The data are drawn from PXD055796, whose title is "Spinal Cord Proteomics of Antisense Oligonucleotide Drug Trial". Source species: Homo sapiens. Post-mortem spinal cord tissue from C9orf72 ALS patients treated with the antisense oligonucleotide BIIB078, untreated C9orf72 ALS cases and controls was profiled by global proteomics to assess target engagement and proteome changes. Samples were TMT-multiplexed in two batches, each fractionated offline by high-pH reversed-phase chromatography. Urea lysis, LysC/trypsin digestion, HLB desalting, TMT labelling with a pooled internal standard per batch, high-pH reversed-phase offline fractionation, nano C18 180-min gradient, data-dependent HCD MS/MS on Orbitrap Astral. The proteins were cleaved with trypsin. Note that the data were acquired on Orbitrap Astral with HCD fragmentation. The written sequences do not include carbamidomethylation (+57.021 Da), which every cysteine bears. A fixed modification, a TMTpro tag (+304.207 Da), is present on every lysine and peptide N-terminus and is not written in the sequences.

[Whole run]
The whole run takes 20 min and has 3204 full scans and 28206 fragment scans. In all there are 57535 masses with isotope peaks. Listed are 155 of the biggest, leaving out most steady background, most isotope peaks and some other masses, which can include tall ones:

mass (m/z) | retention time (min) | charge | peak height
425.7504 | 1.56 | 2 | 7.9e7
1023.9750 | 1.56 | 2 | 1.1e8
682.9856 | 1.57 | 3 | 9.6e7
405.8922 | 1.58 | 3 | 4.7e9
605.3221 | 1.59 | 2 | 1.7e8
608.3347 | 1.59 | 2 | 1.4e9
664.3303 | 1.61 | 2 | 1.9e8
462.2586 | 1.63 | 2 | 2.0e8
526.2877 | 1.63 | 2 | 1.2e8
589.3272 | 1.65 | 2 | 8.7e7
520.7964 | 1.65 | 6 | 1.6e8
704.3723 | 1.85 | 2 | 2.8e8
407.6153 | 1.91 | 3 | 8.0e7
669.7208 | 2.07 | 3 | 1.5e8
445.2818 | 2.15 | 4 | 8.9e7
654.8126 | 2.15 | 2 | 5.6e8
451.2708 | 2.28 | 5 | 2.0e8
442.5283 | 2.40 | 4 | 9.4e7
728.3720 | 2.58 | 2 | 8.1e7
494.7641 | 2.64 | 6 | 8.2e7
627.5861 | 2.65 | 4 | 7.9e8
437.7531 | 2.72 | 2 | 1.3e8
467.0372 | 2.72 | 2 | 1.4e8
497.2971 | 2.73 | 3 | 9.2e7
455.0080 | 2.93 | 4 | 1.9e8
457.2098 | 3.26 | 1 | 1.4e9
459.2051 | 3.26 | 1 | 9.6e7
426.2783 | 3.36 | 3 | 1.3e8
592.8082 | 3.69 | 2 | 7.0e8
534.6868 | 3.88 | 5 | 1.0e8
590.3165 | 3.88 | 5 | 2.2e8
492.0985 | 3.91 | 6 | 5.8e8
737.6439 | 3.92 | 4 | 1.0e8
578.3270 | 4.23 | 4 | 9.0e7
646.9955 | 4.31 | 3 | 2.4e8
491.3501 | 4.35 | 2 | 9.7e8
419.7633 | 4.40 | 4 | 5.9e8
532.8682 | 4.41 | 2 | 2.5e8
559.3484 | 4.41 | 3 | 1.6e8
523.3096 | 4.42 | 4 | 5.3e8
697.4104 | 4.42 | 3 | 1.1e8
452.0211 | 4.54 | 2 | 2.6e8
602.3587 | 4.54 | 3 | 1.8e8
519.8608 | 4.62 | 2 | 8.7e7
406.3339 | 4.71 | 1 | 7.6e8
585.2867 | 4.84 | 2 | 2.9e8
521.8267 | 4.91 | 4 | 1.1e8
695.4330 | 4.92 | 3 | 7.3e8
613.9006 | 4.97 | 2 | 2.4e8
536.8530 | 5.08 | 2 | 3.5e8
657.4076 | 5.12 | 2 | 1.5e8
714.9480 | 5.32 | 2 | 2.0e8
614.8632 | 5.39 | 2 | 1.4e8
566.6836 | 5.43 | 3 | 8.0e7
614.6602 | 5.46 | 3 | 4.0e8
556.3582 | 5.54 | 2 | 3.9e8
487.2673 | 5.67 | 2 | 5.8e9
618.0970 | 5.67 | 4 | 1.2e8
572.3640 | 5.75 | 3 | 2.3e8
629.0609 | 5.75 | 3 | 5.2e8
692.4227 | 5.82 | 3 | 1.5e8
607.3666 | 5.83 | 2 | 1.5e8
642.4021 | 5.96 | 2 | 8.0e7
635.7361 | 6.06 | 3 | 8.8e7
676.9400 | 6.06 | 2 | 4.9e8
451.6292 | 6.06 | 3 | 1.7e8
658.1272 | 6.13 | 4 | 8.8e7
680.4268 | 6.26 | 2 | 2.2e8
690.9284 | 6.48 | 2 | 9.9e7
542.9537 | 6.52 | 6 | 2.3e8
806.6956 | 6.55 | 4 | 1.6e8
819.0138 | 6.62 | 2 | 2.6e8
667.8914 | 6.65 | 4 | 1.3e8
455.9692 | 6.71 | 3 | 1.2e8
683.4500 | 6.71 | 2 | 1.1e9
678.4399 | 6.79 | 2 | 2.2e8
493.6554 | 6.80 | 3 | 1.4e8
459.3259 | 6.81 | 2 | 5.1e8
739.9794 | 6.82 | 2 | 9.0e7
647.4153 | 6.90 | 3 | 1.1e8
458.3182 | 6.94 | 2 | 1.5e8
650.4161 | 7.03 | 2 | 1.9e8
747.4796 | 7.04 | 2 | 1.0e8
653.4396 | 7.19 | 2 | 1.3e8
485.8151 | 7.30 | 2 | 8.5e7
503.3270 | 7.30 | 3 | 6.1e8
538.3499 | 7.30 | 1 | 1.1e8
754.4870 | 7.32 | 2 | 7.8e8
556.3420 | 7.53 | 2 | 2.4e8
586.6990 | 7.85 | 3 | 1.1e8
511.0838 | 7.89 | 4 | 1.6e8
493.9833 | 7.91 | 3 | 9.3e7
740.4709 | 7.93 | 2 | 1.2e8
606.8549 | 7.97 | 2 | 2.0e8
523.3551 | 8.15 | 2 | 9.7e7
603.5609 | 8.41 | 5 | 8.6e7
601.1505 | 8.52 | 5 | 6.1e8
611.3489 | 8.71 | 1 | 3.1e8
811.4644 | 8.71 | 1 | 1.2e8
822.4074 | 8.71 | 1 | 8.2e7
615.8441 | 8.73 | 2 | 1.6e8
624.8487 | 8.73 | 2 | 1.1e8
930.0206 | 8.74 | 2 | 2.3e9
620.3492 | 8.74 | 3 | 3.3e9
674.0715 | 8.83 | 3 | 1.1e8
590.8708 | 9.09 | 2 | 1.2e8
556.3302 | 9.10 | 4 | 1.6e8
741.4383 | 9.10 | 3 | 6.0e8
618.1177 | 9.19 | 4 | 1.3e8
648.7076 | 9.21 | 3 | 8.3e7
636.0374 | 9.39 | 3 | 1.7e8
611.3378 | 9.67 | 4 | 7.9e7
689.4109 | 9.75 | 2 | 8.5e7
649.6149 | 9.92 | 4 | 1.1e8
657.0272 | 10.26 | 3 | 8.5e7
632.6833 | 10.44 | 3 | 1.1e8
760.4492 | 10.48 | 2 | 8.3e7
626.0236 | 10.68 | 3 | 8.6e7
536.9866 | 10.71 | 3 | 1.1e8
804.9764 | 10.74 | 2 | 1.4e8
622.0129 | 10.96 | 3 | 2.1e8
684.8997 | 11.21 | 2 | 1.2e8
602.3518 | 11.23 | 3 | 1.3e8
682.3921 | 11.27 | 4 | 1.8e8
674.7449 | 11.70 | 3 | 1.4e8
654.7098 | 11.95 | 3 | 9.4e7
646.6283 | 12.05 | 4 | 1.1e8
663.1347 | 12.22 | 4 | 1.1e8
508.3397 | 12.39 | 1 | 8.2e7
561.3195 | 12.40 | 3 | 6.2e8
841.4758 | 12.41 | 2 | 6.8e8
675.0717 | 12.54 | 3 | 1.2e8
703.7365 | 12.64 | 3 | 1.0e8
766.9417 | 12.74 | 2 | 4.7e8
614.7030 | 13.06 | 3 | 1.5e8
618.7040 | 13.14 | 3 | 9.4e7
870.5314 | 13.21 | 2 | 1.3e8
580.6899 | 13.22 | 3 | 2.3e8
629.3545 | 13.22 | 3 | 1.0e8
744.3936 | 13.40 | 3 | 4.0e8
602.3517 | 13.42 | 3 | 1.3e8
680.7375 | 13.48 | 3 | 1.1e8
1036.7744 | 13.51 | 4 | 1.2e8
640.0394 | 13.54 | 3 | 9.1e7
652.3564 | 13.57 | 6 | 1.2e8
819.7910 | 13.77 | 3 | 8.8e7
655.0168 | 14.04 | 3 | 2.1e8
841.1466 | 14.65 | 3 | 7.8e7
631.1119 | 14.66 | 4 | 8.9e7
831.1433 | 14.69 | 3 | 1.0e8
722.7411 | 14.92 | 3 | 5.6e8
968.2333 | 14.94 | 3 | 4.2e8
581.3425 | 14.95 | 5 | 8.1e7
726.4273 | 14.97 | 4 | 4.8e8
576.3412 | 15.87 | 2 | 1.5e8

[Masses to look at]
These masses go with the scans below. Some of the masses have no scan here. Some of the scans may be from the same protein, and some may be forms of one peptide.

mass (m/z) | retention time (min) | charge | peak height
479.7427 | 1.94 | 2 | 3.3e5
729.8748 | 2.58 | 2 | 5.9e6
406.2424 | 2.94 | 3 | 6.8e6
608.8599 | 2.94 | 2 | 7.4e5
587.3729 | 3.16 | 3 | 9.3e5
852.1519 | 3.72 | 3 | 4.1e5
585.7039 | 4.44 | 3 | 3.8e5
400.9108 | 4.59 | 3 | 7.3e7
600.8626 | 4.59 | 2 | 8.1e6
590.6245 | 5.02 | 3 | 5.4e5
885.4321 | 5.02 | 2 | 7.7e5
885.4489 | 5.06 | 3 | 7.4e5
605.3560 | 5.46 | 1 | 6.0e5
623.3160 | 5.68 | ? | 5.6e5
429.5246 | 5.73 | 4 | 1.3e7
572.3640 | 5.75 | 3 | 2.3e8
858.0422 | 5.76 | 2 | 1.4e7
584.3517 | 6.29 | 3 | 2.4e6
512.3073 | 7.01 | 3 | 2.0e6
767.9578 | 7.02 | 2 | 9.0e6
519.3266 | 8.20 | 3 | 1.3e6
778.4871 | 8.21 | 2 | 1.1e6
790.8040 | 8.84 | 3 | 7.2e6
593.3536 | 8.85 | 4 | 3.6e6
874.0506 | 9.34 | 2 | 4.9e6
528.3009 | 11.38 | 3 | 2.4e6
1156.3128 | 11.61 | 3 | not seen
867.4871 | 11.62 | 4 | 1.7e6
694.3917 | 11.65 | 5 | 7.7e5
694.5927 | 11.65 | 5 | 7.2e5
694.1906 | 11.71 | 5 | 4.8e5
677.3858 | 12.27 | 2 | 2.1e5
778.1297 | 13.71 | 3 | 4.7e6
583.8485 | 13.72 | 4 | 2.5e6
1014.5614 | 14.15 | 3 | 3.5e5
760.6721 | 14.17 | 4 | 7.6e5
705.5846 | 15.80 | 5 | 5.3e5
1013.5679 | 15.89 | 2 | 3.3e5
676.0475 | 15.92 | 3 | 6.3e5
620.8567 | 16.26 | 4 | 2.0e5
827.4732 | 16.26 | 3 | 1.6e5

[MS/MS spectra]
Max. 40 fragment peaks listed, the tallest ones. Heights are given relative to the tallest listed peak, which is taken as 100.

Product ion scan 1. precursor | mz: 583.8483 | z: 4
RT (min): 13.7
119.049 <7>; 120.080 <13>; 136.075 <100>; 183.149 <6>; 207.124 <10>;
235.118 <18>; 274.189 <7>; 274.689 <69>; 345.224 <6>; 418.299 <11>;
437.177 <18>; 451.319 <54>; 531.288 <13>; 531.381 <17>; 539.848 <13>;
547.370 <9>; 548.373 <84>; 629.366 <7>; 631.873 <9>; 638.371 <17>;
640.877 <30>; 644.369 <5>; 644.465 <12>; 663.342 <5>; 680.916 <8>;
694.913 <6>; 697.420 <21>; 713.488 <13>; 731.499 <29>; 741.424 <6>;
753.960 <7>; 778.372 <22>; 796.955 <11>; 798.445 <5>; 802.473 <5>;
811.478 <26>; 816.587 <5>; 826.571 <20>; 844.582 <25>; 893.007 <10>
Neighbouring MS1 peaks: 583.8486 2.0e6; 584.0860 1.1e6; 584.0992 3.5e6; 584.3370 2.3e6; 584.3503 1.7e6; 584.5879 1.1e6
ID: LLLSIPHSDLLDYPK
Confidence: very high
Alternatives: -
Fragment annotation: 136.075 -> Imm-Y | 207.124 -> int. PH-CO | 235.118 -> int. PH | 274.689 -> y2^2 | 418.299 -> b1 | 437.177 -> int. PHSD | 451.319 -> y1 | 531.381 -> b2 | 539.848 -> b7^2 | 548.373 -> y2 | 631.873 -> b9-H2O^2 | 640.877 -> b9^2 | 644.465 -> b3 | 663.342 -> int. PHSDLL | 697.420 -> b10^2 | 713.488 -> b4-H2O | 731.499 -> b4 | 753.960 -> b11^2 | 802.473 -> b12-H2O^2 | 811.478 -> b12^2 | 816.587 -> a5 | 826.571 -> b5-H2O | 844.582 -> b5 | 893.007 -> b13^2
Another precursor seems to contribute: EAGFLRPVTIFGPIADVAR (4+), giving 345.224 -> y3 | 531.288 -> y5 | 644.369 -> y6 | 741.424 -> y7 | 798.445 -> y8

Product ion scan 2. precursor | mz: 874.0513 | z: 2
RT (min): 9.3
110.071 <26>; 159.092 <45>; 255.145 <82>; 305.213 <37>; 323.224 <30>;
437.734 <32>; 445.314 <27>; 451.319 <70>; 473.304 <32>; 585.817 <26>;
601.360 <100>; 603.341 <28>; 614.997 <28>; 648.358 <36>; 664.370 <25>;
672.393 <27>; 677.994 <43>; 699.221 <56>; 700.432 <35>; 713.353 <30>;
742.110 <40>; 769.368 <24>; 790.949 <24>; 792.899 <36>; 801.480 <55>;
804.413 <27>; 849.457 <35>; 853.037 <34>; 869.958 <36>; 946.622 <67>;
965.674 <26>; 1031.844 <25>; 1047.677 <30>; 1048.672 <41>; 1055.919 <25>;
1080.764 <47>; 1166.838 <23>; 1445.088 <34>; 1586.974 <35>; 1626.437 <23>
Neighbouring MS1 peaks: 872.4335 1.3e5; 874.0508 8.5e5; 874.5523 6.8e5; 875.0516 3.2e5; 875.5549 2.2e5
ID: unassigned

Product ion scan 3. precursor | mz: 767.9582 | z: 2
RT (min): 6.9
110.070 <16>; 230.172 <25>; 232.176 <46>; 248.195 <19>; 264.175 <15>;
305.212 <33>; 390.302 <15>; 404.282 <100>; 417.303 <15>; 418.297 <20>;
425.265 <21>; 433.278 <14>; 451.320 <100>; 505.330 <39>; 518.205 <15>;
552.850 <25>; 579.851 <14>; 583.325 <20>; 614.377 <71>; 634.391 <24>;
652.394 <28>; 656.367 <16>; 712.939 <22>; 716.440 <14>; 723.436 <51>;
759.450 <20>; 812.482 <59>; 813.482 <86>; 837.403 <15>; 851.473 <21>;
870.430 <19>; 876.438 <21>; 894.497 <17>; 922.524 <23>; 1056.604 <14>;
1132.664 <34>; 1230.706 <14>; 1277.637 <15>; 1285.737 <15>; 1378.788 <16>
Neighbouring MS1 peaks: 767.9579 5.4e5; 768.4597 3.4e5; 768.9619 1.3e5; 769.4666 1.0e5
ID: VTFAPTYK
Confidence: very high
Alternatives: -
Fragment annotation: 305.212 -> tag ion | 404.282 -> b1 | 451.320 -> y1 | 505.330 -> b2 | 614.377 -> y2 | 634.391 -> b3-H2O | 652.394 -> b3 | 723.436 -> b4 | 759.450 -> precursor-NH3^2 | 812.482 -> y4

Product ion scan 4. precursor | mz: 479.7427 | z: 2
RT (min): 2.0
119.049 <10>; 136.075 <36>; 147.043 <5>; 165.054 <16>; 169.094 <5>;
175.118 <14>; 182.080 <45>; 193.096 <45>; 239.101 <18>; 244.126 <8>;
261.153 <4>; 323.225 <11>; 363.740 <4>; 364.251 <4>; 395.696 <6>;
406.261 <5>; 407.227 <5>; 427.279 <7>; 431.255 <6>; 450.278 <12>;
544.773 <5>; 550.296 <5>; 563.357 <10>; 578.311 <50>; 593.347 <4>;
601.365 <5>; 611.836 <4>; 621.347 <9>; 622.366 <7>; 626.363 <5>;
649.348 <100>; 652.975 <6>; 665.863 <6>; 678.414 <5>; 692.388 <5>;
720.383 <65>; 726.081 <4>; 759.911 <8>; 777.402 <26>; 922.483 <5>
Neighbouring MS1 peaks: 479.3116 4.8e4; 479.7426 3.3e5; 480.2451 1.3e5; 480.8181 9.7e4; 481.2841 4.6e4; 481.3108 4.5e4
ID: SGEAAGY
Confidence: high
Alternatives: -
Fragment annotation: 136.075 -> Imm-Y | 182.080 -> y1 | 239.101 -> y2 | 364.251 -> a1 | 431.255 -> b2-H2O | 578.311 -> b3 | 621.347 -> a4 | 649.348 -> b4 | 692.388 -> a5 | 720.383 -> b5 | 777.402 -> b6

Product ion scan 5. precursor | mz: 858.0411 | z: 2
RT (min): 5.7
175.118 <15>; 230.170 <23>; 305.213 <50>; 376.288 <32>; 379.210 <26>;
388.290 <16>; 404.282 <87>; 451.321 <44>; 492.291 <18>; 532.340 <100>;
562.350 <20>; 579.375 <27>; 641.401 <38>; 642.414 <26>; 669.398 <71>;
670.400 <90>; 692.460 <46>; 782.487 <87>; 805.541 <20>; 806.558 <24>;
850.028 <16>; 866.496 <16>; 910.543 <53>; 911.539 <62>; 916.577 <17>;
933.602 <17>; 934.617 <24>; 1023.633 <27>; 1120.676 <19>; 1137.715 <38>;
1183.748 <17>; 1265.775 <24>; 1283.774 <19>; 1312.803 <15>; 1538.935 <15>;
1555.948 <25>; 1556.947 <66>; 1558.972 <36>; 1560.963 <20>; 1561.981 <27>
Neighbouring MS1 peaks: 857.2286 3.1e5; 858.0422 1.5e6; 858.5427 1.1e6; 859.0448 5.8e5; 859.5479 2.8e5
ID: VQHIQLLQK
Confidence: very high
Alternatives: -
Fragment annotation: 305.213 -> tag ion | 376.288 -> a1 | 379.210 -> int. QHI | 404.282 -> b1 | 451.321 -> y1 | 492.291 -> int. HIQL | 532.340 -> b2 | 562.350 -> y2-NH3 | 579.375 -> y2 | 641.401 -> a3 | 669.398 -> b3 | 692.460 -> y3 | 782.487 -> b4 | 805.541 -> y4 | 910.543 -> b5 | 916.577 -> y5-NH3 | 933.602 -> y5 | 1023.633 -> b6 | 1183.748 -> y7

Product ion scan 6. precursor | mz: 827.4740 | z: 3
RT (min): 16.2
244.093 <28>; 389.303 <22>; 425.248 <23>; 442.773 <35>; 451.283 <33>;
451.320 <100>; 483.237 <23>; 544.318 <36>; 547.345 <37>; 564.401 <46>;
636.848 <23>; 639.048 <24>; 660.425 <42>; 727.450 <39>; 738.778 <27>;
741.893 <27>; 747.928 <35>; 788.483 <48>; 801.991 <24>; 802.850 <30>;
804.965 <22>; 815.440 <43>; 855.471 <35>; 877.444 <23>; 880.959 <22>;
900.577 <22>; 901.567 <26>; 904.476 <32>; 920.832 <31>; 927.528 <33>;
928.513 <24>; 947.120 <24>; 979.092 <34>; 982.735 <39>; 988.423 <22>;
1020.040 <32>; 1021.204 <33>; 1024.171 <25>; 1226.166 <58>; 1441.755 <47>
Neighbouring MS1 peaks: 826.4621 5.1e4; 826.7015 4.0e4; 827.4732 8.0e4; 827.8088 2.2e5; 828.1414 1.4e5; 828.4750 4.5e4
ID: ELLQLADALGPSICMLK
Confidence: high
Alternatives: -
Fragment annotation: 451.320 -> y1 | 547.345 -> b2 | 564.401 -> y2 | 660.425 -> b3 | 788.483 -> b4 | 855.471 -> y4 | 901.567 -> b5

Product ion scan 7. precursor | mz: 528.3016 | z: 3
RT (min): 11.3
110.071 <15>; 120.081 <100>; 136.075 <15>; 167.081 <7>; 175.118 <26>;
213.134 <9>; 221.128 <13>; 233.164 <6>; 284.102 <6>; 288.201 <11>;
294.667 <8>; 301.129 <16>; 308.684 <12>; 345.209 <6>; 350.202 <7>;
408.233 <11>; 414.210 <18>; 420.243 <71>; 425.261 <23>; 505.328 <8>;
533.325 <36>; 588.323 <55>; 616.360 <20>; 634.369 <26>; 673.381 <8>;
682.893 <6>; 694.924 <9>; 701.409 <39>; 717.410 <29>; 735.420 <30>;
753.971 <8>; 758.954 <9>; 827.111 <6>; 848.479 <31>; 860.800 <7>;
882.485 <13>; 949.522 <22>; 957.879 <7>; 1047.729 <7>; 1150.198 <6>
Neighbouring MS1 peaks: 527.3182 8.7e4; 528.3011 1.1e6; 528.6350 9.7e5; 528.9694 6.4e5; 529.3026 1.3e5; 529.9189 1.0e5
ID: DLTTFLYHLR
Confidence: very high
Alternatives: -
Fragment annotation: 110.071 -> Imm-H | 120.081 -> Imm-F | 136.075 -> Imm-Y | 175.118 -> y1 | 213.134 -> y3^2 | 288.201 -> y2 | 294.667 -> y4^2 | 301.129 -> int. YH | 408.233 -> y3-NH3 | 414.210 -> int. LYH | 420.243 -> b1 | 425.261 -> y3 | 505.328 -> a2 | 533.325 -> b2 | 588.323 -> y4 | 616.360 -> b3-H2O | 634.369 -> b3 | 701.409 -> y5 | 717.410 -> b4-H2O | 735.420 -> b4 | 848.479 -> y6 | 882.485 -> b5 | 949.522 -> y7

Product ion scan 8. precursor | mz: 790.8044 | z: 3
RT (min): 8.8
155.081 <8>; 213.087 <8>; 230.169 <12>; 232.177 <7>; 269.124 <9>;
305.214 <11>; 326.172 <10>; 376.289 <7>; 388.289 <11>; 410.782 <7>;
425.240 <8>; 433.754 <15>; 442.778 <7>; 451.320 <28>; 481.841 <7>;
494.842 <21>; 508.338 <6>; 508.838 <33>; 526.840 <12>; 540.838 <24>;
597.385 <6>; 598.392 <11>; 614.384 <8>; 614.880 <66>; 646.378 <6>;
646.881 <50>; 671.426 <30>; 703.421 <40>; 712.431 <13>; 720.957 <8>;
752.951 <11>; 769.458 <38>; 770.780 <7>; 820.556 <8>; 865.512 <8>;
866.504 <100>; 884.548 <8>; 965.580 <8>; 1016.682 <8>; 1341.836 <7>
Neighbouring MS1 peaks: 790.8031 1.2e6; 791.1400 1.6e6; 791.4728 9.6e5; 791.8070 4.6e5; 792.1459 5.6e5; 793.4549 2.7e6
ID: M[Oxidation]KPVPDLVPGNFK
Confidence: very high
Alternatives: -
Fragment annotation: 155.081 -> int. PG | 213.087 -> int. PD | 269.124 -> int. PGN | 305.214 -> tag ion | 326.172 -> int. PDL | 425.240 -> y5-NH3^2 | 433.754 -> y5^2 | 442.778 -> b2^2 | 451.320 -> y1 | 540.838 -> b4^2 | 598.392 -> y2 | 646.881 -> b6^2 | 703.421 -> b7^2 | 712.431 -> y3 | 752.951 -> b8^2 | 769.458 -> y4 | 820.556 -> b2-CH4SO | 866.504 -> y5 | 884.548 -> b2 | 965.580 -> y6 | 1341.836 -> b7-CH4SO

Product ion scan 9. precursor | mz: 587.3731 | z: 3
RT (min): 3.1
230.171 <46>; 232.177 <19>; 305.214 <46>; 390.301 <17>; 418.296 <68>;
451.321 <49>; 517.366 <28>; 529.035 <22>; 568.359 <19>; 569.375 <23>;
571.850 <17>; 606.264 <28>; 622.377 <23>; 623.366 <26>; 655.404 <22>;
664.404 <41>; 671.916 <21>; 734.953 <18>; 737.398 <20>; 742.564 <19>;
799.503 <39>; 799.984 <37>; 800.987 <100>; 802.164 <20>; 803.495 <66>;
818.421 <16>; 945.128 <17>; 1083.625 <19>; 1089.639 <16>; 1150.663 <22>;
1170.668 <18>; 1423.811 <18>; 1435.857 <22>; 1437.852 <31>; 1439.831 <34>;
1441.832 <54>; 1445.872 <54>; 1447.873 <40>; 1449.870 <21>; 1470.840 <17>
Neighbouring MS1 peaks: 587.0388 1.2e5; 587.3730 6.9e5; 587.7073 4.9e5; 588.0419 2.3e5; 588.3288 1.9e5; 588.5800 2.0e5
ID: LVTSKGDK
Confidence: very high
Alternatives: -
Fragment annotation: 305.214 -> tag ion | 390.301 -> a1 | 418.296 -> b1 | 451.321 -> y1 | 517.366 -> b2 | 569.375 -> b5^2 | 571.850 -> y5^2 | 622.377 -> y6^2 | 623.366 -> y3 | 655.404 -> b7^2 | 671.916 -> y7^2

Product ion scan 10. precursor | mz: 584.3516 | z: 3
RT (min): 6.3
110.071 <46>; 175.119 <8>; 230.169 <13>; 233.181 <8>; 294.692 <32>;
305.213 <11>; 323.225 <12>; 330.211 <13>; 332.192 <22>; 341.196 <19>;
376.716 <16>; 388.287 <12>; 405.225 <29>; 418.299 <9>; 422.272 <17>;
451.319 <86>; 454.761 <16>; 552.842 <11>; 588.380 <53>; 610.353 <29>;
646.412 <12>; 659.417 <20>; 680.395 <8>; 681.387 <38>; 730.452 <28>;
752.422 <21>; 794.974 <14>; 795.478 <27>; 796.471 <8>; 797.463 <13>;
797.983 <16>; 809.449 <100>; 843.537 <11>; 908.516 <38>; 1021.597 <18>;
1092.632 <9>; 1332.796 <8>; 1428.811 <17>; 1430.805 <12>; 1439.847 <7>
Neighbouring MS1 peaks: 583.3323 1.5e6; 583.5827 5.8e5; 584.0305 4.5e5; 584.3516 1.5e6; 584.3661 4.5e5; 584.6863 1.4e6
ID: GFTAAGVLAAHK
Confidence: very high
Alternatives: -
Fragment annotation: 110.071 -> Imm-H | 294.692 -> y2^2 | 305.213 -> tag ion | 330.211 -> y3^2 | 422.272 -> y5^2 | 451.319 -> y1 | 588.380 -> y2 | 610.353 -> b3 | 659.417 -> y3 | 681.387 -> b4 | 730.452 -> y4 | 752.422 -> b5 | 809.449 -> b6 | 843.537 -> y5 | 908.516 -> b7 | 1021.597 -> b8 | 1092.632 -> b9

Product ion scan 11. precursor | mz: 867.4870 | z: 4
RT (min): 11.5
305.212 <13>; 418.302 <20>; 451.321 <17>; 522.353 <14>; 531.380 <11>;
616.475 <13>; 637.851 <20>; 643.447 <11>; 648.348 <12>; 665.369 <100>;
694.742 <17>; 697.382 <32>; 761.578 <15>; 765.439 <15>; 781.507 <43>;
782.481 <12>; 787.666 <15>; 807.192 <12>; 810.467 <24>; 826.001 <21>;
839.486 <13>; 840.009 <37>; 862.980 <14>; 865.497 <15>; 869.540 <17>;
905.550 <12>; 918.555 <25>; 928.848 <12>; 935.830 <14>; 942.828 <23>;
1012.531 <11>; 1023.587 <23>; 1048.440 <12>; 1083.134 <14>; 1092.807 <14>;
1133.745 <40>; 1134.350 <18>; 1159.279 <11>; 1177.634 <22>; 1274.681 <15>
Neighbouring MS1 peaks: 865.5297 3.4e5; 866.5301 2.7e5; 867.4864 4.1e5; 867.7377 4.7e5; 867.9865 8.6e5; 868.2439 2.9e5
ID: GSTFLPEPLKPQAAFPPQSSLPPPAQR
Confidence: high
Alternatives: -
Fragment annotation: 305.212 -> tag ion | 637.851 -> y12^2 | 643.447 -> int. PLK | 648.348 -> y6-NH3 | 665.369 -> y6 | 697.382 -> b4 | 810.467 -> b5 | 840.009 -> b10^2 | 862.980 -> precursor-H2O^4 | 865.497 -> y8 | 869.540 -> int. PEPLK | 1023.587 -> b14^2 | 1177.634 -> y11 | 1274.681 -> y12

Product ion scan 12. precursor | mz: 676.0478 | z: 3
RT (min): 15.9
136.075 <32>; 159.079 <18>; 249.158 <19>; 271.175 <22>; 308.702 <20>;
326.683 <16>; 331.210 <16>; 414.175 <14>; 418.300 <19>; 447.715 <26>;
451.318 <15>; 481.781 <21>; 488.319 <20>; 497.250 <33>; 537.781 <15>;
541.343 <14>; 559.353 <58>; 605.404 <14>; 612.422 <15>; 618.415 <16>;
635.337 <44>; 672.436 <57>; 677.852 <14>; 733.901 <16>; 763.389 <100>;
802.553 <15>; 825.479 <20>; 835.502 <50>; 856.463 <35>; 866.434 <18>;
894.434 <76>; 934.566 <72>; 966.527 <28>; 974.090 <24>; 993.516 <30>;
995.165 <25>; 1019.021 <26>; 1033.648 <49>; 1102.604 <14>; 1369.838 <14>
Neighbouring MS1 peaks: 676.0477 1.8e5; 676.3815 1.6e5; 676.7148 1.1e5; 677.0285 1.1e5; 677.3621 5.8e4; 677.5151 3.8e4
ID: TNDQMVVVYLASLIR
Confidence: very high
Alternatives: -
Fragment annotation: 136.075 -> Imm-Y | 271.175 -> y2-NH3 | 488.319 -> y4 | 541.343 -> y5-H2O | 559.353 -> y5 | 635.337 -> b3 | 672.436 -> y6 | 763.389 -> b4 | 835.502 -> y7 | 866.434 -> a5 | 894.434 -> b5 | 934.566 -> y8 | 993.516 -> b6 | 1033.648 -> y9

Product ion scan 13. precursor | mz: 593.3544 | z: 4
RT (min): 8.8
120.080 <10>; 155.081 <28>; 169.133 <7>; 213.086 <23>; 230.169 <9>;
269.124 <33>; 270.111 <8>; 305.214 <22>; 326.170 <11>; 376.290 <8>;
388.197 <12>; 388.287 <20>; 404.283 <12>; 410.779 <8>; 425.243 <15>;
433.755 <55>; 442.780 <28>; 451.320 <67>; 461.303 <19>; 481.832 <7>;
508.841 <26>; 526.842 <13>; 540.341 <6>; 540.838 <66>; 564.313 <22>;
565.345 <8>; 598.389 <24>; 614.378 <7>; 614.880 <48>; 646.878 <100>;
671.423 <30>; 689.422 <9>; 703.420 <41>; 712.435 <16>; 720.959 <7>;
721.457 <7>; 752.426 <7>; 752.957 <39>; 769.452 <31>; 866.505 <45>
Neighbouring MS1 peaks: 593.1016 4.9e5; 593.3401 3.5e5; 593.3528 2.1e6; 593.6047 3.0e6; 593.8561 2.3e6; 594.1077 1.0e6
The same neutral mass as scan 8, at another charge and at about the same time. Recurring here: scan 8's b7^2, b8^2, y1, y2, y3, y4, y5 and y5^2.
ID: M[Oxidation]KPVPDLVPGNFK
Confidence: very high
Alternatives: -
Fragment annotation: 120.080 -> Imm-F | 155.081 -> int. PG | 213.086 -> int. PD | 269.124 -> int. PGN | 305.214 -> tag ion | 326.170 -> int. PDL | 425.243 -> y5-NH3^2 | 433.755 -> y5^2 | 442.780 -> b2^2 | 451.320 -> y1 | 540.838 -> b4^2 | 598.389 -> y2 | 646.878 -> b6^2 | 703.420 -> b7^2 | 712.435 -> y3 | 752.426 -> y4-NH3 | 752.957 -> b8^2 | 769.452 -> y4 | 866.505 -> y5

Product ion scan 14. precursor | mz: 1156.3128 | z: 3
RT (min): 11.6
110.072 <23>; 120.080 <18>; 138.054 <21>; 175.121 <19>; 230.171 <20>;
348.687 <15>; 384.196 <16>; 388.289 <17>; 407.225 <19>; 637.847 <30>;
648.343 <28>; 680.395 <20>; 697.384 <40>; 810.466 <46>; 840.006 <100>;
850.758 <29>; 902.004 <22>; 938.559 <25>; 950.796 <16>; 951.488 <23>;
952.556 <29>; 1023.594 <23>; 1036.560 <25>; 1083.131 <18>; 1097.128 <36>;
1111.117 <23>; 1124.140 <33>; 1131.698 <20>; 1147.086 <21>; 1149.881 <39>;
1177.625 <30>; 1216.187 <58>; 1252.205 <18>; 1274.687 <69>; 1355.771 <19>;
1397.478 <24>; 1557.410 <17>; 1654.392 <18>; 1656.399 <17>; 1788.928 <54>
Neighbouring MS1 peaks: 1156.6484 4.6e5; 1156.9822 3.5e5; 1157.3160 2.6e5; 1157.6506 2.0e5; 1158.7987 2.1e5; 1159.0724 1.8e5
The same neutral mass as scan 11, at another charge and at about the same time. Recurring here: scan 11's b4, b5, b10^2, b14^2, y11, y12 and y12^2.
ID: GSTFLPEPLKPQAAFPPQSSLPPPAQR
Confidence: high
Alternatives: -
Fragment annotation: 120.080 -> Imm-F | 175.121 -> y1 | 637.847 -> y12^2 | 648.343 -> y6-NH3 | 697.384 -> b4 | 810.466 -> b5 | 840.006 -> b10^2 | 952.556 -> b12^2 | 1023.594 -> b14^2 | 1036.560 -> b7 | 1097.128 -> b15^2 | 1111.117 -> y18^2 | 1177.625 -> y11 | 1216.187 -> y20^2 | 1274.687 -> y12 | 1788.928 -> y17

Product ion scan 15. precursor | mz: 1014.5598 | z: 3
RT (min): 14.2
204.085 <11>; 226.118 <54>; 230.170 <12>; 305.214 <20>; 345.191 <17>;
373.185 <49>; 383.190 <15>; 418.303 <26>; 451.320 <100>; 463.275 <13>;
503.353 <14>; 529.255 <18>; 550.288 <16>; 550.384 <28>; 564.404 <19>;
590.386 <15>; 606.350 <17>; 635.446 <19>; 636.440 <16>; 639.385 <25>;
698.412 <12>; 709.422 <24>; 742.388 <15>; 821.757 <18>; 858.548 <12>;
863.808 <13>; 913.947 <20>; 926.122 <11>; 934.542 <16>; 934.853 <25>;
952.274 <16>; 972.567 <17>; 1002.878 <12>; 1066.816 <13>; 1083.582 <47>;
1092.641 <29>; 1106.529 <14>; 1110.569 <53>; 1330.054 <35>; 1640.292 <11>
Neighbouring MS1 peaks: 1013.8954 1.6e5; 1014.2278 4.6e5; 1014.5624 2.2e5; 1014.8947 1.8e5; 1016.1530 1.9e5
ID: VVSPGIDLSGLTLQSNAPSSMMVK selected as M+2
Confidence: high
Alternatives: -
Fragment annotation: 305.214 -> tag ion | 383.190 -> int. PGID | 451.320 -> y1 | 503.353 -> b2 | 550.384 -> y2 | 590.386 -> b3 | 742.388 -> y11^2 | 972.567 -> b7 | 1083.582 -> y7

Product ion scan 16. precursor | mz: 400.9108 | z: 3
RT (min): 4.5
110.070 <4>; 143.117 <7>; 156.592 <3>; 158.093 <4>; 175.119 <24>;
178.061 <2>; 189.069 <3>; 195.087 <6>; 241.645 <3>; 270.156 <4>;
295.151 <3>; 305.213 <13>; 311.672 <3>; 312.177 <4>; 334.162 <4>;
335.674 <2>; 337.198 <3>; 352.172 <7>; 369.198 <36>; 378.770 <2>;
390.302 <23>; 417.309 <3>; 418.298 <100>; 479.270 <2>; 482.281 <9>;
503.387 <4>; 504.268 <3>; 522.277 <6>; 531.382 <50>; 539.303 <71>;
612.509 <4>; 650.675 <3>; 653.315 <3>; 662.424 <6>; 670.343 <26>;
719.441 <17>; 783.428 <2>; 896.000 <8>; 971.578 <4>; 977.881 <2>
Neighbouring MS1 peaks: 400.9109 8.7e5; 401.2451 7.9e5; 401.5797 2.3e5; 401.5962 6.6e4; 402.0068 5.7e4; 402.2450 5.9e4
ID: LIMGIGHR
Confidence: very high
Alternatives: -
Fragment annotation: 110.070 -> Imm-H | 156.592 -> y2^2 | 158.093 -> y1-NH3 | 175.119 -> y1 | 189.069 -> int. MG | 195.087 -> int. GH | 241.645 -> y4^2 | 270.156 -> y5^2 | 295.151 -> y2-NH3 | 305.213 -> tag ion | 312.177 -> y2 | 335.674 -> y6^2 | 352.172 -> y3-NH3 | 369.198 -> y3 | 390.302 -> a1 | 418.298 -> b1 | 482.281 -> y4 | 503.387 -> a2 | 522.277 -> y5-NH3 | 531.382 -> b2 | 539.303 -> y5 | 653.315 -> y6-NH3 | 662.424 -> b3 | 670.343 -> y6 | 719.441 -> b4 | 783.428 -> y7

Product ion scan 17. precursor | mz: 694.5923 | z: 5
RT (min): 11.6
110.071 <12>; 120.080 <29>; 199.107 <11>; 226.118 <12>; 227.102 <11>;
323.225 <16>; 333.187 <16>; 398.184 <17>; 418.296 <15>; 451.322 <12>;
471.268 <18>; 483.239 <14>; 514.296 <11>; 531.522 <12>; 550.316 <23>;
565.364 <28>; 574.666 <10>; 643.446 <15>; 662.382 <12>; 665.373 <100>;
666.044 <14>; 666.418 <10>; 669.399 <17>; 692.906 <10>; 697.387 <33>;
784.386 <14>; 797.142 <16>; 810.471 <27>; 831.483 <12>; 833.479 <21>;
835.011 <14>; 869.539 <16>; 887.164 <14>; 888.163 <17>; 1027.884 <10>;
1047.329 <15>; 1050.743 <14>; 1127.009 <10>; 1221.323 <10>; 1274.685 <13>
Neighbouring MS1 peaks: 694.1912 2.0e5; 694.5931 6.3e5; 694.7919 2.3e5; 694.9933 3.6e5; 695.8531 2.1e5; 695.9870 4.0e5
ID: GSTFLPEPLKPQAAFPPQSSLPPPAQR selected as M+2
Confidence: low
Alternatives: -
Fragment annotation: 120.080 -> Imm-F | 333.187 -> y6^2 | 471.268 -> y4 | 550.316 -> b3 | 643.446 -> int. PLK | 665.373 -> y6 | 697.387 -> b4 | 810.471 -> b5 | 869.539 -> int. PEPLK | 1274.685 -> y12

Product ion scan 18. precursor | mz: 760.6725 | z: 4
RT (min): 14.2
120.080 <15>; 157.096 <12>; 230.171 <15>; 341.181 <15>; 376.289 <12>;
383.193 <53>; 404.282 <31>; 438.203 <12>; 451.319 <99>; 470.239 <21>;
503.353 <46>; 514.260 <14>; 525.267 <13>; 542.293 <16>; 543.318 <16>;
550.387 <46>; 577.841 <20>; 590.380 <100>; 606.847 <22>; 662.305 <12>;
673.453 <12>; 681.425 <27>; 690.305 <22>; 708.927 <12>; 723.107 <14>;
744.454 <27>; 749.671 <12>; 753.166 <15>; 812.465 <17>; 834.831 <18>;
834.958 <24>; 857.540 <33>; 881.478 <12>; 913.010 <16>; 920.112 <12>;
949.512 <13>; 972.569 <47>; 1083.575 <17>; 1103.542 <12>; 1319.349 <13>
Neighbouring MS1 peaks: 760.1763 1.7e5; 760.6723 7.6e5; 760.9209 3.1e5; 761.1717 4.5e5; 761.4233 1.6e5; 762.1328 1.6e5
ID: VVSPGIDLSGLTLQSNAPSSMMVK
Confidence: high
Alternatives: -
Fragment annotation: 341.181 -> int. VSPG | 376.289 -> a1 | 383.193 -> int. PGID | 404.282 -> b1 | 451.319 -> y1 | 503.353 -> b2 | 542.293 -> y7^2 | 550.387 -> y2 | 590.380 -> b3 | 681.425 -> y3 | 744.454 -> b5 | 812.465 -> y4 | 857.540 -> b6 | 881.478 -> y5-H2O | 972.569 -> b7 | 1083.575 -> y7

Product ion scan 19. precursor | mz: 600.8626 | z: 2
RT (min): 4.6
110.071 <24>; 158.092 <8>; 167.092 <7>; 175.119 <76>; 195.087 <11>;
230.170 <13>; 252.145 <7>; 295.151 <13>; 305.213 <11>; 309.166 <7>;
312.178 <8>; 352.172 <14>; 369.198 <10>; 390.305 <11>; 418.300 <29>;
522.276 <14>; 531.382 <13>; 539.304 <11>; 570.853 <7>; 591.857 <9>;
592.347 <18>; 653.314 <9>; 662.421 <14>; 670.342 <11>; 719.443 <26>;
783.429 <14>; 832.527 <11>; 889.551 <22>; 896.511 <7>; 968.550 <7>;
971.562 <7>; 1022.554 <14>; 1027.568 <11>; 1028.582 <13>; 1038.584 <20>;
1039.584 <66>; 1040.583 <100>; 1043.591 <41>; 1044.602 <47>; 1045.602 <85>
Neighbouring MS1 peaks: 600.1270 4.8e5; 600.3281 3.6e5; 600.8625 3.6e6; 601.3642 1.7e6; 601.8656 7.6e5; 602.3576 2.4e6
Same neutral mass as scan 16, in a different charge state and at about the same time. The peaks in common include scan 16's b3, b4, y1, y2, y3, y5, y6 and y7.
ID: LIMGIGHR
Confidence: very high
Alternatives: -
Fragment annotation: 110.071 -> Imm-H | 158.092 -> y1-NH3 | 167.092 -> int. GH-CO | 175.119 -> y1 | 195.087 -> int. GH | 295.151 -> y2-NH3 | 305.213 -> tag ion | 312.178 -> y2 | 352.172 -> y3-NH3 | 369.198 -> y3 | 390.305 -> a1 | 418.300 -> b1 | 522.276 -> y5-NH3 | 531.382 -> b2 | 539.304 -> y5 | 591.857 -> precursor-H2O^2 | 592.347 -> precursor-NH3^2 | 653.314 -> y6-NH3 | 662.421 -> b3 | 670.342 -> y6 | 719.443 -> b4 | 783.429 -> y7 | 832.527 -> b5 | 889.551 -> b6

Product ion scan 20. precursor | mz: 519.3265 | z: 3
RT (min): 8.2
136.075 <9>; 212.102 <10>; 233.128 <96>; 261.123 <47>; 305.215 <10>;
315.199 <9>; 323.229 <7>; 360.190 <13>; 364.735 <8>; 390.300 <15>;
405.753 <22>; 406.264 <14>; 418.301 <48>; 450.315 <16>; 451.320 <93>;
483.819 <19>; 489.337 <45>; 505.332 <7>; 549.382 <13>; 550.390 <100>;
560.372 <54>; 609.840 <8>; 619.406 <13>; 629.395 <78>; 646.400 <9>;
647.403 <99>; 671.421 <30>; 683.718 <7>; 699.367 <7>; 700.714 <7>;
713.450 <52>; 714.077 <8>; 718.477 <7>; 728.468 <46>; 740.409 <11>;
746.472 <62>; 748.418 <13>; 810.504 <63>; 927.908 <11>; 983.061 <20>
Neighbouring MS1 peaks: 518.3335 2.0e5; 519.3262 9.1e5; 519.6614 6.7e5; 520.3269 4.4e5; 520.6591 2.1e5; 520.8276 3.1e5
ID: LAASVPYVK
Confidence: very high
Alternatives: -
Fragment annotation: 136.075 -> Imm-Y | 233.128 -> int. PY-CO | 261.123 -> int. PY | 305.215 -> tag ion | 360.190 -> int. VPY | 390.300 -> a1 | 405.753 -> y4^2 | 418.301 -> b1 | 451.320 -> y1 | 489.337 -> b2 | 550.390 -> y2 | 560.372 -> b3 | 619.406 -> a4 | 629.395 -> b4-H2O | 647.403 -> b4 | 713.450 -> y3 | 718.477 -> a5 | 728.468 -> b5-H2O | 746.472 -> b5 | 810.504 -> y4

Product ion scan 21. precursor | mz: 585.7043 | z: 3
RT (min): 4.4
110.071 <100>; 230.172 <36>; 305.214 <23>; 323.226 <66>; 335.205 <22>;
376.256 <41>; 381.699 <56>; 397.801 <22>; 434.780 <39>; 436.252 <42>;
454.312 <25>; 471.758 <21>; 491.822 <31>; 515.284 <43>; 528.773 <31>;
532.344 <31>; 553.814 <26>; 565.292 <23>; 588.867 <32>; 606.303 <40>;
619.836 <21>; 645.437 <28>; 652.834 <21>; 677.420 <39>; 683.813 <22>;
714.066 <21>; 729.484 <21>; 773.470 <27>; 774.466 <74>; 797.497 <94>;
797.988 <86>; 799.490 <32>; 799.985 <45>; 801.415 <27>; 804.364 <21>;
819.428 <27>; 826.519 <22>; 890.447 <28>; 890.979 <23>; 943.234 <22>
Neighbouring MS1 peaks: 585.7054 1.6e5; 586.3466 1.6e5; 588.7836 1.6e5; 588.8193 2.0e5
ID: MKIPPEK
Confidence: high
Alternatives: -
Fragment annotation: 305.214 -> tag ion | 434.780 -> b2^2 | 436.252 -> b1 | 677.420 -> y3 | 774.466 -> y4

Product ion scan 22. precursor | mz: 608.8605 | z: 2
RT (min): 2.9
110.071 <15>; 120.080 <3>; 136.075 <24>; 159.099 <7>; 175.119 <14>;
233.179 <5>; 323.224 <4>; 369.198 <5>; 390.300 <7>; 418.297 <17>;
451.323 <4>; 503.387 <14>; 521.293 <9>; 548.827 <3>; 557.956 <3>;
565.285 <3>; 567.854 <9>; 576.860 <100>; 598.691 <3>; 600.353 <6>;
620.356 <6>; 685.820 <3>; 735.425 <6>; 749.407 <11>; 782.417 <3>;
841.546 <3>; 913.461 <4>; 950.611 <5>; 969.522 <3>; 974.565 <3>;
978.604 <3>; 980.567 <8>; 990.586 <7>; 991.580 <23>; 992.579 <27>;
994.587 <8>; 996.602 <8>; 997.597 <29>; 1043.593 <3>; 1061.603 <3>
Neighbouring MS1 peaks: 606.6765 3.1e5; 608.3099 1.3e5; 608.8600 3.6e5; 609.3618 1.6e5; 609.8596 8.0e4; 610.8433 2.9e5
Relative to scan 19, the neutral mass is about 16.00 Da heavier. Recurring here: scan 19's b1, y1 and y3. Shifted by that mass: that scan's b4 to 735.425.
ID: LIM[Oxidation]GIGHR
Confidence: very high
Alternatives: -
Fragment annotation: 110.071 -> Imm-H | 175.119 -> y1 | 369.198 -> y3 | 390.300 -> a1 | 418.297 -> b1 | 503.387 -> a2 | 576.860 -> precursor-CH4SO^2 | 600.353 -> precursor-NH3^2 | 735.425 -> b4 | 841.546 -> b6-CH4SO | 978.604 -> b7-CH4SO

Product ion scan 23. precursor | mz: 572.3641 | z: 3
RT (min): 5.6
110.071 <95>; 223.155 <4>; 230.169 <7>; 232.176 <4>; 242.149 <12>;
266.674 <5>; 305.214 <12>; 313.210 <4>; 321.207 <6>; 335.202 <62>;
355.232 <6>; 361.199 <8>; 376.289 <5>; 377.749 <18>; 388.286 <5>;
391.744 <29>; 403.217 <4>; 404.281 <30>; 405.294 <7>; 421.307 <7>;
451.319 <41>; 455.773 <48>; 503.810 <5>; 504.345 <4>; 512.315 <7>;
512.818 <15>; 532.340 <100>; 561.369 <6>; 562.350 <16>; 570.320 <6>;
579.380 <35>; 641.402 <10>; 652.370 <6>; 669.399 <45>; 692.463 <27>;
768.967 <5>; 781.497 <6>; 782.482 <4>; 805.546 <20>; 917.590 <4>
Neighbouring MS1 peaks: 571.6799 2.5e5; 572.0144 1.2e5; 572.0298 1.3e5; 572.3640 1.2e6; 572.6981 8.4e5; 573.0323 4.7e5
Same neutral mass as scan 5, at another charge and at about the same time. Shared peaks include scan 5's b1, b2, b3, b4, y1, y2, y3 and y4.
ID: VQHIQLLQK
Confidence: very high
Alternatives: -
Fragment annotation: 110.071 -> Imm-H | 242.149 -> int. IQ | 305.214 -> tag ion | 335.202 -> b3^2 | 355.232 -> int. IQL | 376.289 -> a1 | 391.744 -> b4^2 | 404.281 -> b1 | 451.319 -> y1 | 455.773 -> b5^2 | 503.810 -> b6-NH3^2 | 504.345 -> a2 | 512.315 -> b6^2 | 532.340 -> b2 | 561.369 -> y2-H2O | 562.350 -> y2-NH3 | 579.380 -> y2 | 641.402 -> a3 | 652.370 -> b3-NH3 | 669.399 -> b3 | 692.463 -> y3 | 782.482 -> b4 | 805.546 -> y4

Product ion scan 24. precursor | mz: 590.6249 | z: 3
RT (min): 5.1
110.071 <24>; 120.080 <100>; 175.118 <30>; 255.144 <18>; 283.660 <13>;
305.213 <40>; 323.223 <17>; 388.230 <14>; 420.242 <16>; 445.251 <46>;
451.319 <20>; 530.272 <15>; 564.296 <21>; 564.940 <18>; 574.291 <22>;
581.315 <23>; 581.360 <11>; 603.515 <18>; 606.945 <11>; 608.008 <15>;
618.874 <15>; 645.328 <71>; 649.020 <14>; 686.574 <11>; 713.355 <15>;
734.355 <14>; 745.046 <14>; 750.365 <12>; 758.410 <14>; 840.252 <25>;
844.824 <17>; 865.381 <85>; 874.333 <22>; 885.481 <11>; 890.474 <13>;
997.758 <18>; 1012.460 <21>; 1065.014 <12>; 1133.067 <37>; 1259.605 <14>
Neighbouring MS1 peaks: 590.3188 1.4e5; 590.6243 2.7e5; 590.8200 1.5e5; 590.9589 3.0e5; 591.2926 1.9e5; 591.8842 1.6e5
ID: DSGEGDFLAEGGGVR
Confidence: very high
Alternatives: -
Fragment annotation: 120.080 -> Imm-F | 175.118 -> y1 | 305.213 -> tag ion | 388.230 -> y4 | 420.242 -> b1 | 445.251 -> y5 | 530.272 -> y11-H2O^2 | 564.296 -> b3 | 574.291 -> y6 | 645.328 -> y7 | 750.365 -> b5 | 758.410 -> y8 | 865.381 -> b6 | 1012.460 -> b7

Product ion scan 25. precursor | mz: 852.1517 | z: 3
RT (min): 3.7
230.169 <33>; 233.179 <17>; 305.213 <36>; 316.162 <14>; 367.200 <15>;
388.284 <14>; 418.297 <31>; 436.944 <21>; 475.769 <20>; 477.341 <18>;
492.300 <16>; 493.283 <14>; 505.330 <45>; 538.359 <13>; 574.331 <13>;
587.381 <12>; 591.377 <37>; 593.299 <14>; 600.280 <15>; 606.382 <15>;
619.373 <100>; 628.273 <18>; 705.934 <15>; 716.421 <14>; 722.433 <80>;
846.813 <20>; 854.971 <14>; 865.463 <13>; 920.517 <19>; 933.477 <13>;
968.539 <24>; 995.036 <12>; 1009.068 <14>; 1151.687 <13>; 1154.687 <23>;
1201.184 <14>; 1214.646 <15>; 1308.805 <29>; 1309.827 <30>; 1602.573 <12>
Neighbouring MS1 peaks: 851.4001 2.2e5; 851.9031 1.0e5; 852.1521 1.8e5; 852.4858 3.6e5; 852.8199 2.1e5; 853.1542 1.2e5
ID: LSNPPATCTPGKPSSK
Confidence: very high
Alternatives: -
Fragment annotation: 305.213 -> tag ion | 418.297 -> b1 | 477.341 -> a2 | 505.330 -> b2 | 538.359 -> y2 | 587.381 -> int. PGK | 591.377 -> a3 | 606.382 -> y6^2 | 619.373 -> b3 | 628.273 -> int. PPATCT | 716.421 -> b4 | 722.433 -> y4 | 968.539 -> y13^2 | 1009.068 -> b14^2 | 1308.805 -> y7

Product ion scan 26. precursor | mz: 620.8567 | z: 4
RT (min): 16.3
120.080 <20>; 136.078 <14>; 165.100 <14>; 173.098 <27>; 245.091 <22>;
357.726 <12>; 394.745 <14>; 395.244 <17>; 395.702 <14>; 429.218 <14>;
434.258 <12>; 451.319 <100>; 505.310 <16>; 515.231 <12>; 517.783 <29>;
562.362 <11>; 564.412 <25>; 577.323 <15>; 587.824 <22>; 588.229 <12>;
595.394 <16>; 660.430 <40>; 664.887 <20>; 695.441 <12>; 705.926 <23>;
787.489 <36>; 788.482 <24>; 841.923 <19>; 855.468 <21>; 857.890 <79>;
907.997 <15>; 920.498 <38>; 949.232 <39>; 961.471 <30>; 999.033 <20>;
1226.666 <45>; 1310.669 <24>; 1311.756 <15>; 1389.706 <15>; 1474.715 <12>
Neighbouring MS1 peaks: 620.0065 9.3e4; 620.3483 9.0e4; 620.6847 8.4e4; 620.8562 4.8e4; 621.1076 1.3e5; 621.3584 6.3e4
The same neutral mass as scan 6, in a different charge state and at about the same time. Shared peaks include that scan's b3, b4, y1, y2 and y4.
ID: ELLQLADALGPSICMLK
Confidence: high
Alternatives: -
Fragment annotation: 434.258 -> b1 | 451.319 -> y1 | 564.412 -> y2 | 660.430 -> b3 | 695.441 -> y3 | 788.482 -> b4 | 855.468 -> y4 | 1311.756 -> b10-NH3

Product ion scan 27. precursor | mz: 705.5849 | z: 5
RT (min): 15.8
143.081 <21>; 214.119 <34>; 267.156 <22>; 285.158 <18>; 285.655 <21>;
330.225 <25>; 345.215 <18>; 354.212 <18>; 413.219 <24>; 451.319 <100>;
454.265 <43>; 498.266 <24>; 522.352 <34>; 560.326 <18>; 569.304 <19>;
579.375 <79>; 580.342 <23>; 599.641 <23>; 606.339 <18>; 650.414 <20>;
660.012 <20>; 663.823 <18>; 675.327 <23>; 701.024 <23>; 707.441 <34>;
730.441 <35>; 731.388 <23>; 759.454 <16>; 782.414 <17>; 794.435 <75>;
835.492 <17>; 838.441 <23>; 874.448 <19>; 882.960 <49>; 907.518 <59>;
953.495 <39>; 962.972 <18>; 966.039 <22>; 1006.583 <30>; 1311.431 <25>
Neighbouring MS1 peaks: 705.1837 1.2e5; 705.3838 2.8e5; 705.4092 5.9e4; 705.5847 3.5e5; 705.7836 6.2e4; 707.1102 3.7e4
ID: FQVDLVSEN[Deamidated]AGRAAAAAAAAAAAAAAAGAGAGAK selected as M+2
Confidence: high
Alternatives: -
Fragment annotation: 143.081 -> int. AA | 214.119 -> int. AAA | 451.319 -> y1 | 522.352 -> y2 | 560.326 -> y11^2 | 579.375 -> y3 | 580.342 -> b2 | 650.414 -> y4 | 707.441 -> y5 | 794.435 -> b4 | 835.492 -> y7 | 838.441 -> b13-NH3^2 | 907.518 -> b5 | 953.495 -> b16^2 | 1006.583 -> b6

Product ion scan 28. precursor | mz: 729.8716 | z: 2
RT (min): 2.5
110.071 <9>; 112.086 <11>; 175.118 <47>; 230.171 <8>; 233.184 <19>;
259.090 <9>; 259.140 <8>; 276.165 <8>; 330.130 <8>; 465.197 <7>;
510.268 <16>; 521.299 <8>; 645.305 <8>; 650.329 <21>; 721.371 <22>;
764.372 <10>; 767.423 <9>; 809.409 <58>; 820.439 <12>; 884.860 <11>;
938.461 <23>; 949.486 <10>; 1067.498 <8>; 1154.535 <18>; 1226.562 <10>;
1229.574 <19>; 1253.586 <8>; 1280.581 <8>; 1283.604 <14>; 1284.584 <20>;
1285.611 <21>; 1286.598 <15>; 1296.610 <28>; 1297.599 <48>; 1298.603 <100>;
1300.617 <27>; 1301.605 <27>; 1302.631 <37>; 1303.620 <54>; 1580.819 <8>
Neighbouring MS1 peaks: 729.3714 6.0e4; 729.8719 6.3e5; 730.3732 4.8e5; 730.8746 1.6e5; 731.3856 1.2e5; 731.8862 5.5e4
ID: SEEAVEAYTR
Confidence: very high
Alternatives: -
Fragment annotation: 112.086 -> Imm-R-NH3 | 175.118 -> y1 | 259.140 -> y2-NH3 | 276.165 -> y2 | 330.130 -> int. EEA | 465.197 -> int. EAYT | 510.268 -> y4 | 521.299 -> b2 | 650.329 -> b3 | 721.371 -> b4 | 809.409 -> y7 | 820.439 -> b5 | 938.461 -> y8 | 949.486 -> b6 | 1067.498 -> y9

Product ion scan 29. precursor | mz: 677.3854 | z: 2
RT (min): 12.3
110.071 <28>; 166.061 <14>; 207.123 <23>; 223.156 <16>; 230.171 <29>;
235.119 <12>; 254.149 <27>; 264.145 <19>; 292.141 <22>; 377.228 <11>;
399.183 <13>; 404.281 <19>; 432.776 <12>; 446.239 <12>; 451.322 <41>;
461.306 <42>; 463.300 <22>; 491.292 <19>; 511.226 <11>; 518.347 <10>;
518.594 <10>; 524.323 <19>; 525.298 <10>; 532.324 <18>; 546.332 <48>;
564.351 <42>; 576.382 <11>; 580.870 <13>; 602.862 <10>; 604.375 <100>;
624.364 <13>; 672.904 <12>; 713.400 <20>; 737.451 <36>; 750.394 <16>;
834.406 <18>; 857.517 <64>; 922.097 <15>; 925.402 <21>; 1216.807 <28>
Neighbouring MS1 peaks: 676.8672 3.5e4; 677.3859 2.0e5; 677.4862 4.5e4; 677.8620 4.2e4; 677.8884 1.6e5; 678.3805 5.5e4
ID: WLPVGPHIM
Confidence: very high
Alternatives: -
Fragment annotation: 110.071 -> Imm-H | 254.149 -> int. PVG | 292.141 -> int. GPH | 463.300 -> a1 | 491.292 -> b1 | 576.382 -> a2 | 602.862 -> b8^2 | 604.375 -> b2 | 750.394 -> y7 | 857.517 -> b5

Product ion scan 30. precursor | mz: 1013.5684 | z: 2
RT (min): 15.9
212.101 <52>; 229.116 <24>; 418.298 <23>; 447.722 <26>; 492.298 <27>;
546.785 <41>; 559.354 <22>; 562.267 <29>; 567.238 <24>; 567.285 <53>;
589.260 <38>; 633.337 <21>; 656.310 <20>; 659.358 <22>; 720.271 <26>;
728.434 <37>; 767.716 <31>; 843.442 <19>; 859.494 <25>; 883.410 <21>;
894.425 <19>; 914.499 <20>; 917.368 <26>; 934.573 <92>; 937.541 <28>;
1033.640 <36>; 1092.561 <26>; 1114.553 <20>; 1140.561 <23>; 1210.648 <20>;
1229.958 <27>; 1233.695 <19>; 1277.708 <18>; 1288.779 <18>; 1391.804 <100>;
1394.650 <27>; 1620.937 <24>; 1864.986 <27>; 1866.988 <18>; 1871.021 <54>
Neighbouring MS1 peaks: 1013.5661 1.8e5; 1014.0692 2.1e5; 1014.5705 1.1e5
The same neutral mass as scan 12, at another charge and at about the same time. Shared peaks include that scan's b5, y5, y8 and y9.
ID: TNDQMVVVYLASLIR
Confidence: high
Alternatives: -
Fragment annotation: 559.354 -> y5 | 894.425 -> b5 | 934.573 -> y8 | 1033.640 -> y9 | 1092.561 -> b7 | 1391.804 -> y12

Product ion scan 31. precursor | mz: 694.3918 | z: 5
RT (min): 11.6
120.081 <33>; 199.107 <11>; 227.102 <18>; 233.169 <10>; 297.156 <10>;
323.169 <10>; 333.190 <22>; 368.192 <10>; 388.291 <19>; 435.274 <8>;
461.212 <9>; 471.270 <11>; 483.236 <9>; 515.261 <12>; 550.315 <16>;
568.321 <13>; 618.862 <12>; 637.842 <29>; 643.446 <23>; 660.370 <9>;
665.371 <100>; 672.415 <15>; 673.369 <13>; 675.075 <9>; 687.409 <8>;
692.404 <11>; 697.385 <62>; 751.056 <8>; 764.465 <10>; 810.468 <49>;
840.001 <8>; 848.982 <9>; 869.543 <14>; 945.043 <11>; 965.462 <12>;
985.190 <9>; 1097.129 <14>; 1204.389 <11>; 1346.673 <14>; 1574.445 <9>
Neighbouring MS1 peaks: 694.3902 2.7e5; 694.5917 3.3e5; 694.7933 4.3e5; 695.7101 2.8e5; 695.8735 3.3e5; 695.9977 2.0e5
ID: GSTFLPEPLKPQAAFPPQSSLPPPAQR selected as M+1
Confidence: high
Alternatives: -
Fragment annotation: 120.081 -> Imm-F | 199.107 -> int. PE-CO | 227.102 -> int. PE | 297.156 -> int. PQA | 323.169 -> int. PPQ | 333.190 -> y6^2 | 368.192 -> int. PQAA | 471.270 -> y4 | 515.261 -> int. PQAAF | 550.315 -> b3 | 568.321 -> y5 | 637.842 -> y12^2 | 643.446 -> int. PLK | 665.371 -> y6 | 697.385 -> b4 | 810.468 -> b5 | 840.001 -> b10^2 | 869.543 -> int. PEPLK | 1097.129 -> b15^2

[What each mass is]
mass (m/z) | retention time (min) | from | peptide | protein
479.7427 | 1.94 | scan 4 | SGEAAGY | GGT5
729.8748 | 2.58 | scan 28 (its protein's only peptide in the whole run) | SEEAVEAYTR | PEX5L (rests on one peptide)
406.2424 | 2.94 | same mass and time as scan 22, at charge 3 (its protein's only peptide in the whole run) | LIM[Oxidation]GIGHR | ACLY (rests on one peptide)
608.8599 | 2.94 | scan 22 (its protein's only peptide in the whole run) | LIM[Oxidation]GIGHR | ACLY (rests on one peptide)
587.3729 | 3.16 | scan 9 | LVTSKGDK | FGA
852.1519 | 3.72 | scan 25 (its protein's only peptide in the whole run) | LSNPPATCTPGKPSSK | TAPT1 (rests on one peptide)
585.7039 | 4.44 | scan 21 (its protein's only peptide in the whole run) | MKIPPEK | DYNC1LI2 (rests on one peptide)
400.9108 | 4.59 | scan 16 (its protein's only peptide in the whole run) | LIMGIGHR | ACLY (rests on one peptide)
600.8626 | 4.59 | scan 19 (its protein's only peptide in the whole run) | LIMGIGHR | ACLY (rests on one peptide)
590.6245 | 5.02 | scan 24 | DSGEGDFLAEGGGVR | FGA
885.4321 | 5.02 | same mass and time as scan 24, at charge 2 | DSGEGDFLAEGGGVR | FGA
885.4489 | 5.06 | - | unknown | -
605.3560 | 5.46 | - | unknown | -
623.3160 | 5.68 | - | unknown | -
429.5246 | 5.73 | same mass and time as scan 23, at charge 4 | VQHIQLLQK | FGA
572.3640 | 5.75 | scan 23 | VQHIQLLQK | FGA
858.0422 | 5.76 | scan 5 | VQHIQLLQK | FGA
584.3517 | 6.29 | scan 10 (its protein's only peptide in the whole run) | GFTAAGVLAAHK | PYCR1 (rests on one peptide)
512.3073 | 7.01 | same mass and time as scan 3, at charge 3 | VTFAPTYK | SYNJ1
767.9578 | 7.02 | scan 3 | VTFAPTYK | SYNJ1
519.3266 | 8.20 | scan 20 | LAASVPYVK | XPO7
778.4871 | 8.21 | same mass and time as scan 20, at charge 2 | LAASVPYVK | XPO7
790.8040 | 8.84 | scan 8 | M[Oxidation]KPVPDLVPGNFK | FGA
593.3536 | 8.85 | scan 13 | M[Oxidation]KPVPDLVPGNFK | FGA
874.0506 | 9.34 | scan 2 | unknown | -
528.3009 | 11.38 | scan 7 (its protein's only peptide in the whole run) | DLTTFLYHLR | SLC12A5 (rests on one peptide)
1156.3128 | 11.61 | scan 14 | GSTFLPEPLKPQAAFPPQSSLPPPAQR | SYNJ1
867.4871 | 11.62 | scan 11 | GSTFLPEPLKPQAAFPPQSSLPPPAQR | SYNJ1
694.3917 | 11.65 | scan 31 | GSTFLPEPLKPQAAFPPQSSLPPPAQR selected as M+1 | SYNJ1
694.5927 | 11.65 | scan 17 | GSTFLPEPLKPQAAFPPQSSLPPPAQR selected as M+2 (uncertain) | SYNJ1, if the peptide is right
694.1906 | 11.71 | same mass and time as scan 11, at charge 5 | GSTFLPEPLKPQAAFPPQSSLPPPAQR | SYNJ1
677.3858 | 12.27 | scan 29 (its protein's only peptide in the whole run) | WLPVGPHIM | TMT1B (rests on one peptide)
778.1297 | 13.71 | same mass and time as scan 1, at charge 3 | LLLSIPHSDLLDYPK | XPO7
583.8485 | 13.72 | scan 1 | LLLSIPHSDLLDYPK | XPO7
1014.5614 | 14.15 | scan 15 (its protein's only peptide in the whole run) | VVSPGIDLSGLTLQSNAPSSMMVK selected as M+2 | SMAD4 (rests on one peptide)
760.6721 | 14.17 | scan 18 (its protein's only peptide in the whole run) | VVSPGIDLSGLTLQSNAPSSMMVK | SMAD4 (rests on one peptide)
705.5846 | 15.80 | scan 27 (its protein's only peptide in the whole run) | FQVDLVSEN[Deamidated]AGRAAAAAAAAAAAAAAAGAGAGAK selected as M+2 | SLC12A2 (rests on one peptide)
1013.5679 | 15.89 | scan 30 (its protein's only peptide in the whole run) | TNDQMVVVYLASLIR | PSMD7 (rests on one peptide)
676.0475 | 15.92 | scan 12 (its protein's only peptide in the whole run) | TNDQMVVVYLASLIR | PSMD7 (rests on one peptide)
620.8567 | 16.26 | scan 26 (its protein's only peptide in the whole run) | ELLQLADALGPSICMLK | UMPS (rests on one peptide)
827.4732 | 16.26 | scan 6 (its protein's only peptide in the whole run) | ELLQLADALGPSICMLK | UMPS (rests on one peptide)

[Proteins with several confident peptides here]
- Scans 1 and 20: 2 peptides of Exportin-7 (XPO7, Q9UIA9). These scans cover residues 387-395 and 871-885 of its 1087 residues.
- Scans 3, 11, 14 and 31: 2 peptides of Synaptojanin-1 (SYNJ1, O43426). These scans cover residues 778-785 and 1233-1259 of its 1573 residues. Scan 17 may belong here too.
- Scans 5, 8, 9, 13, 23 and 24: 4 peptides of Fibrinogen alpha chain (FGA, P02671). These scans cover residues 21-35, 149-157, 226-238 and 433-440 of its 866 residues.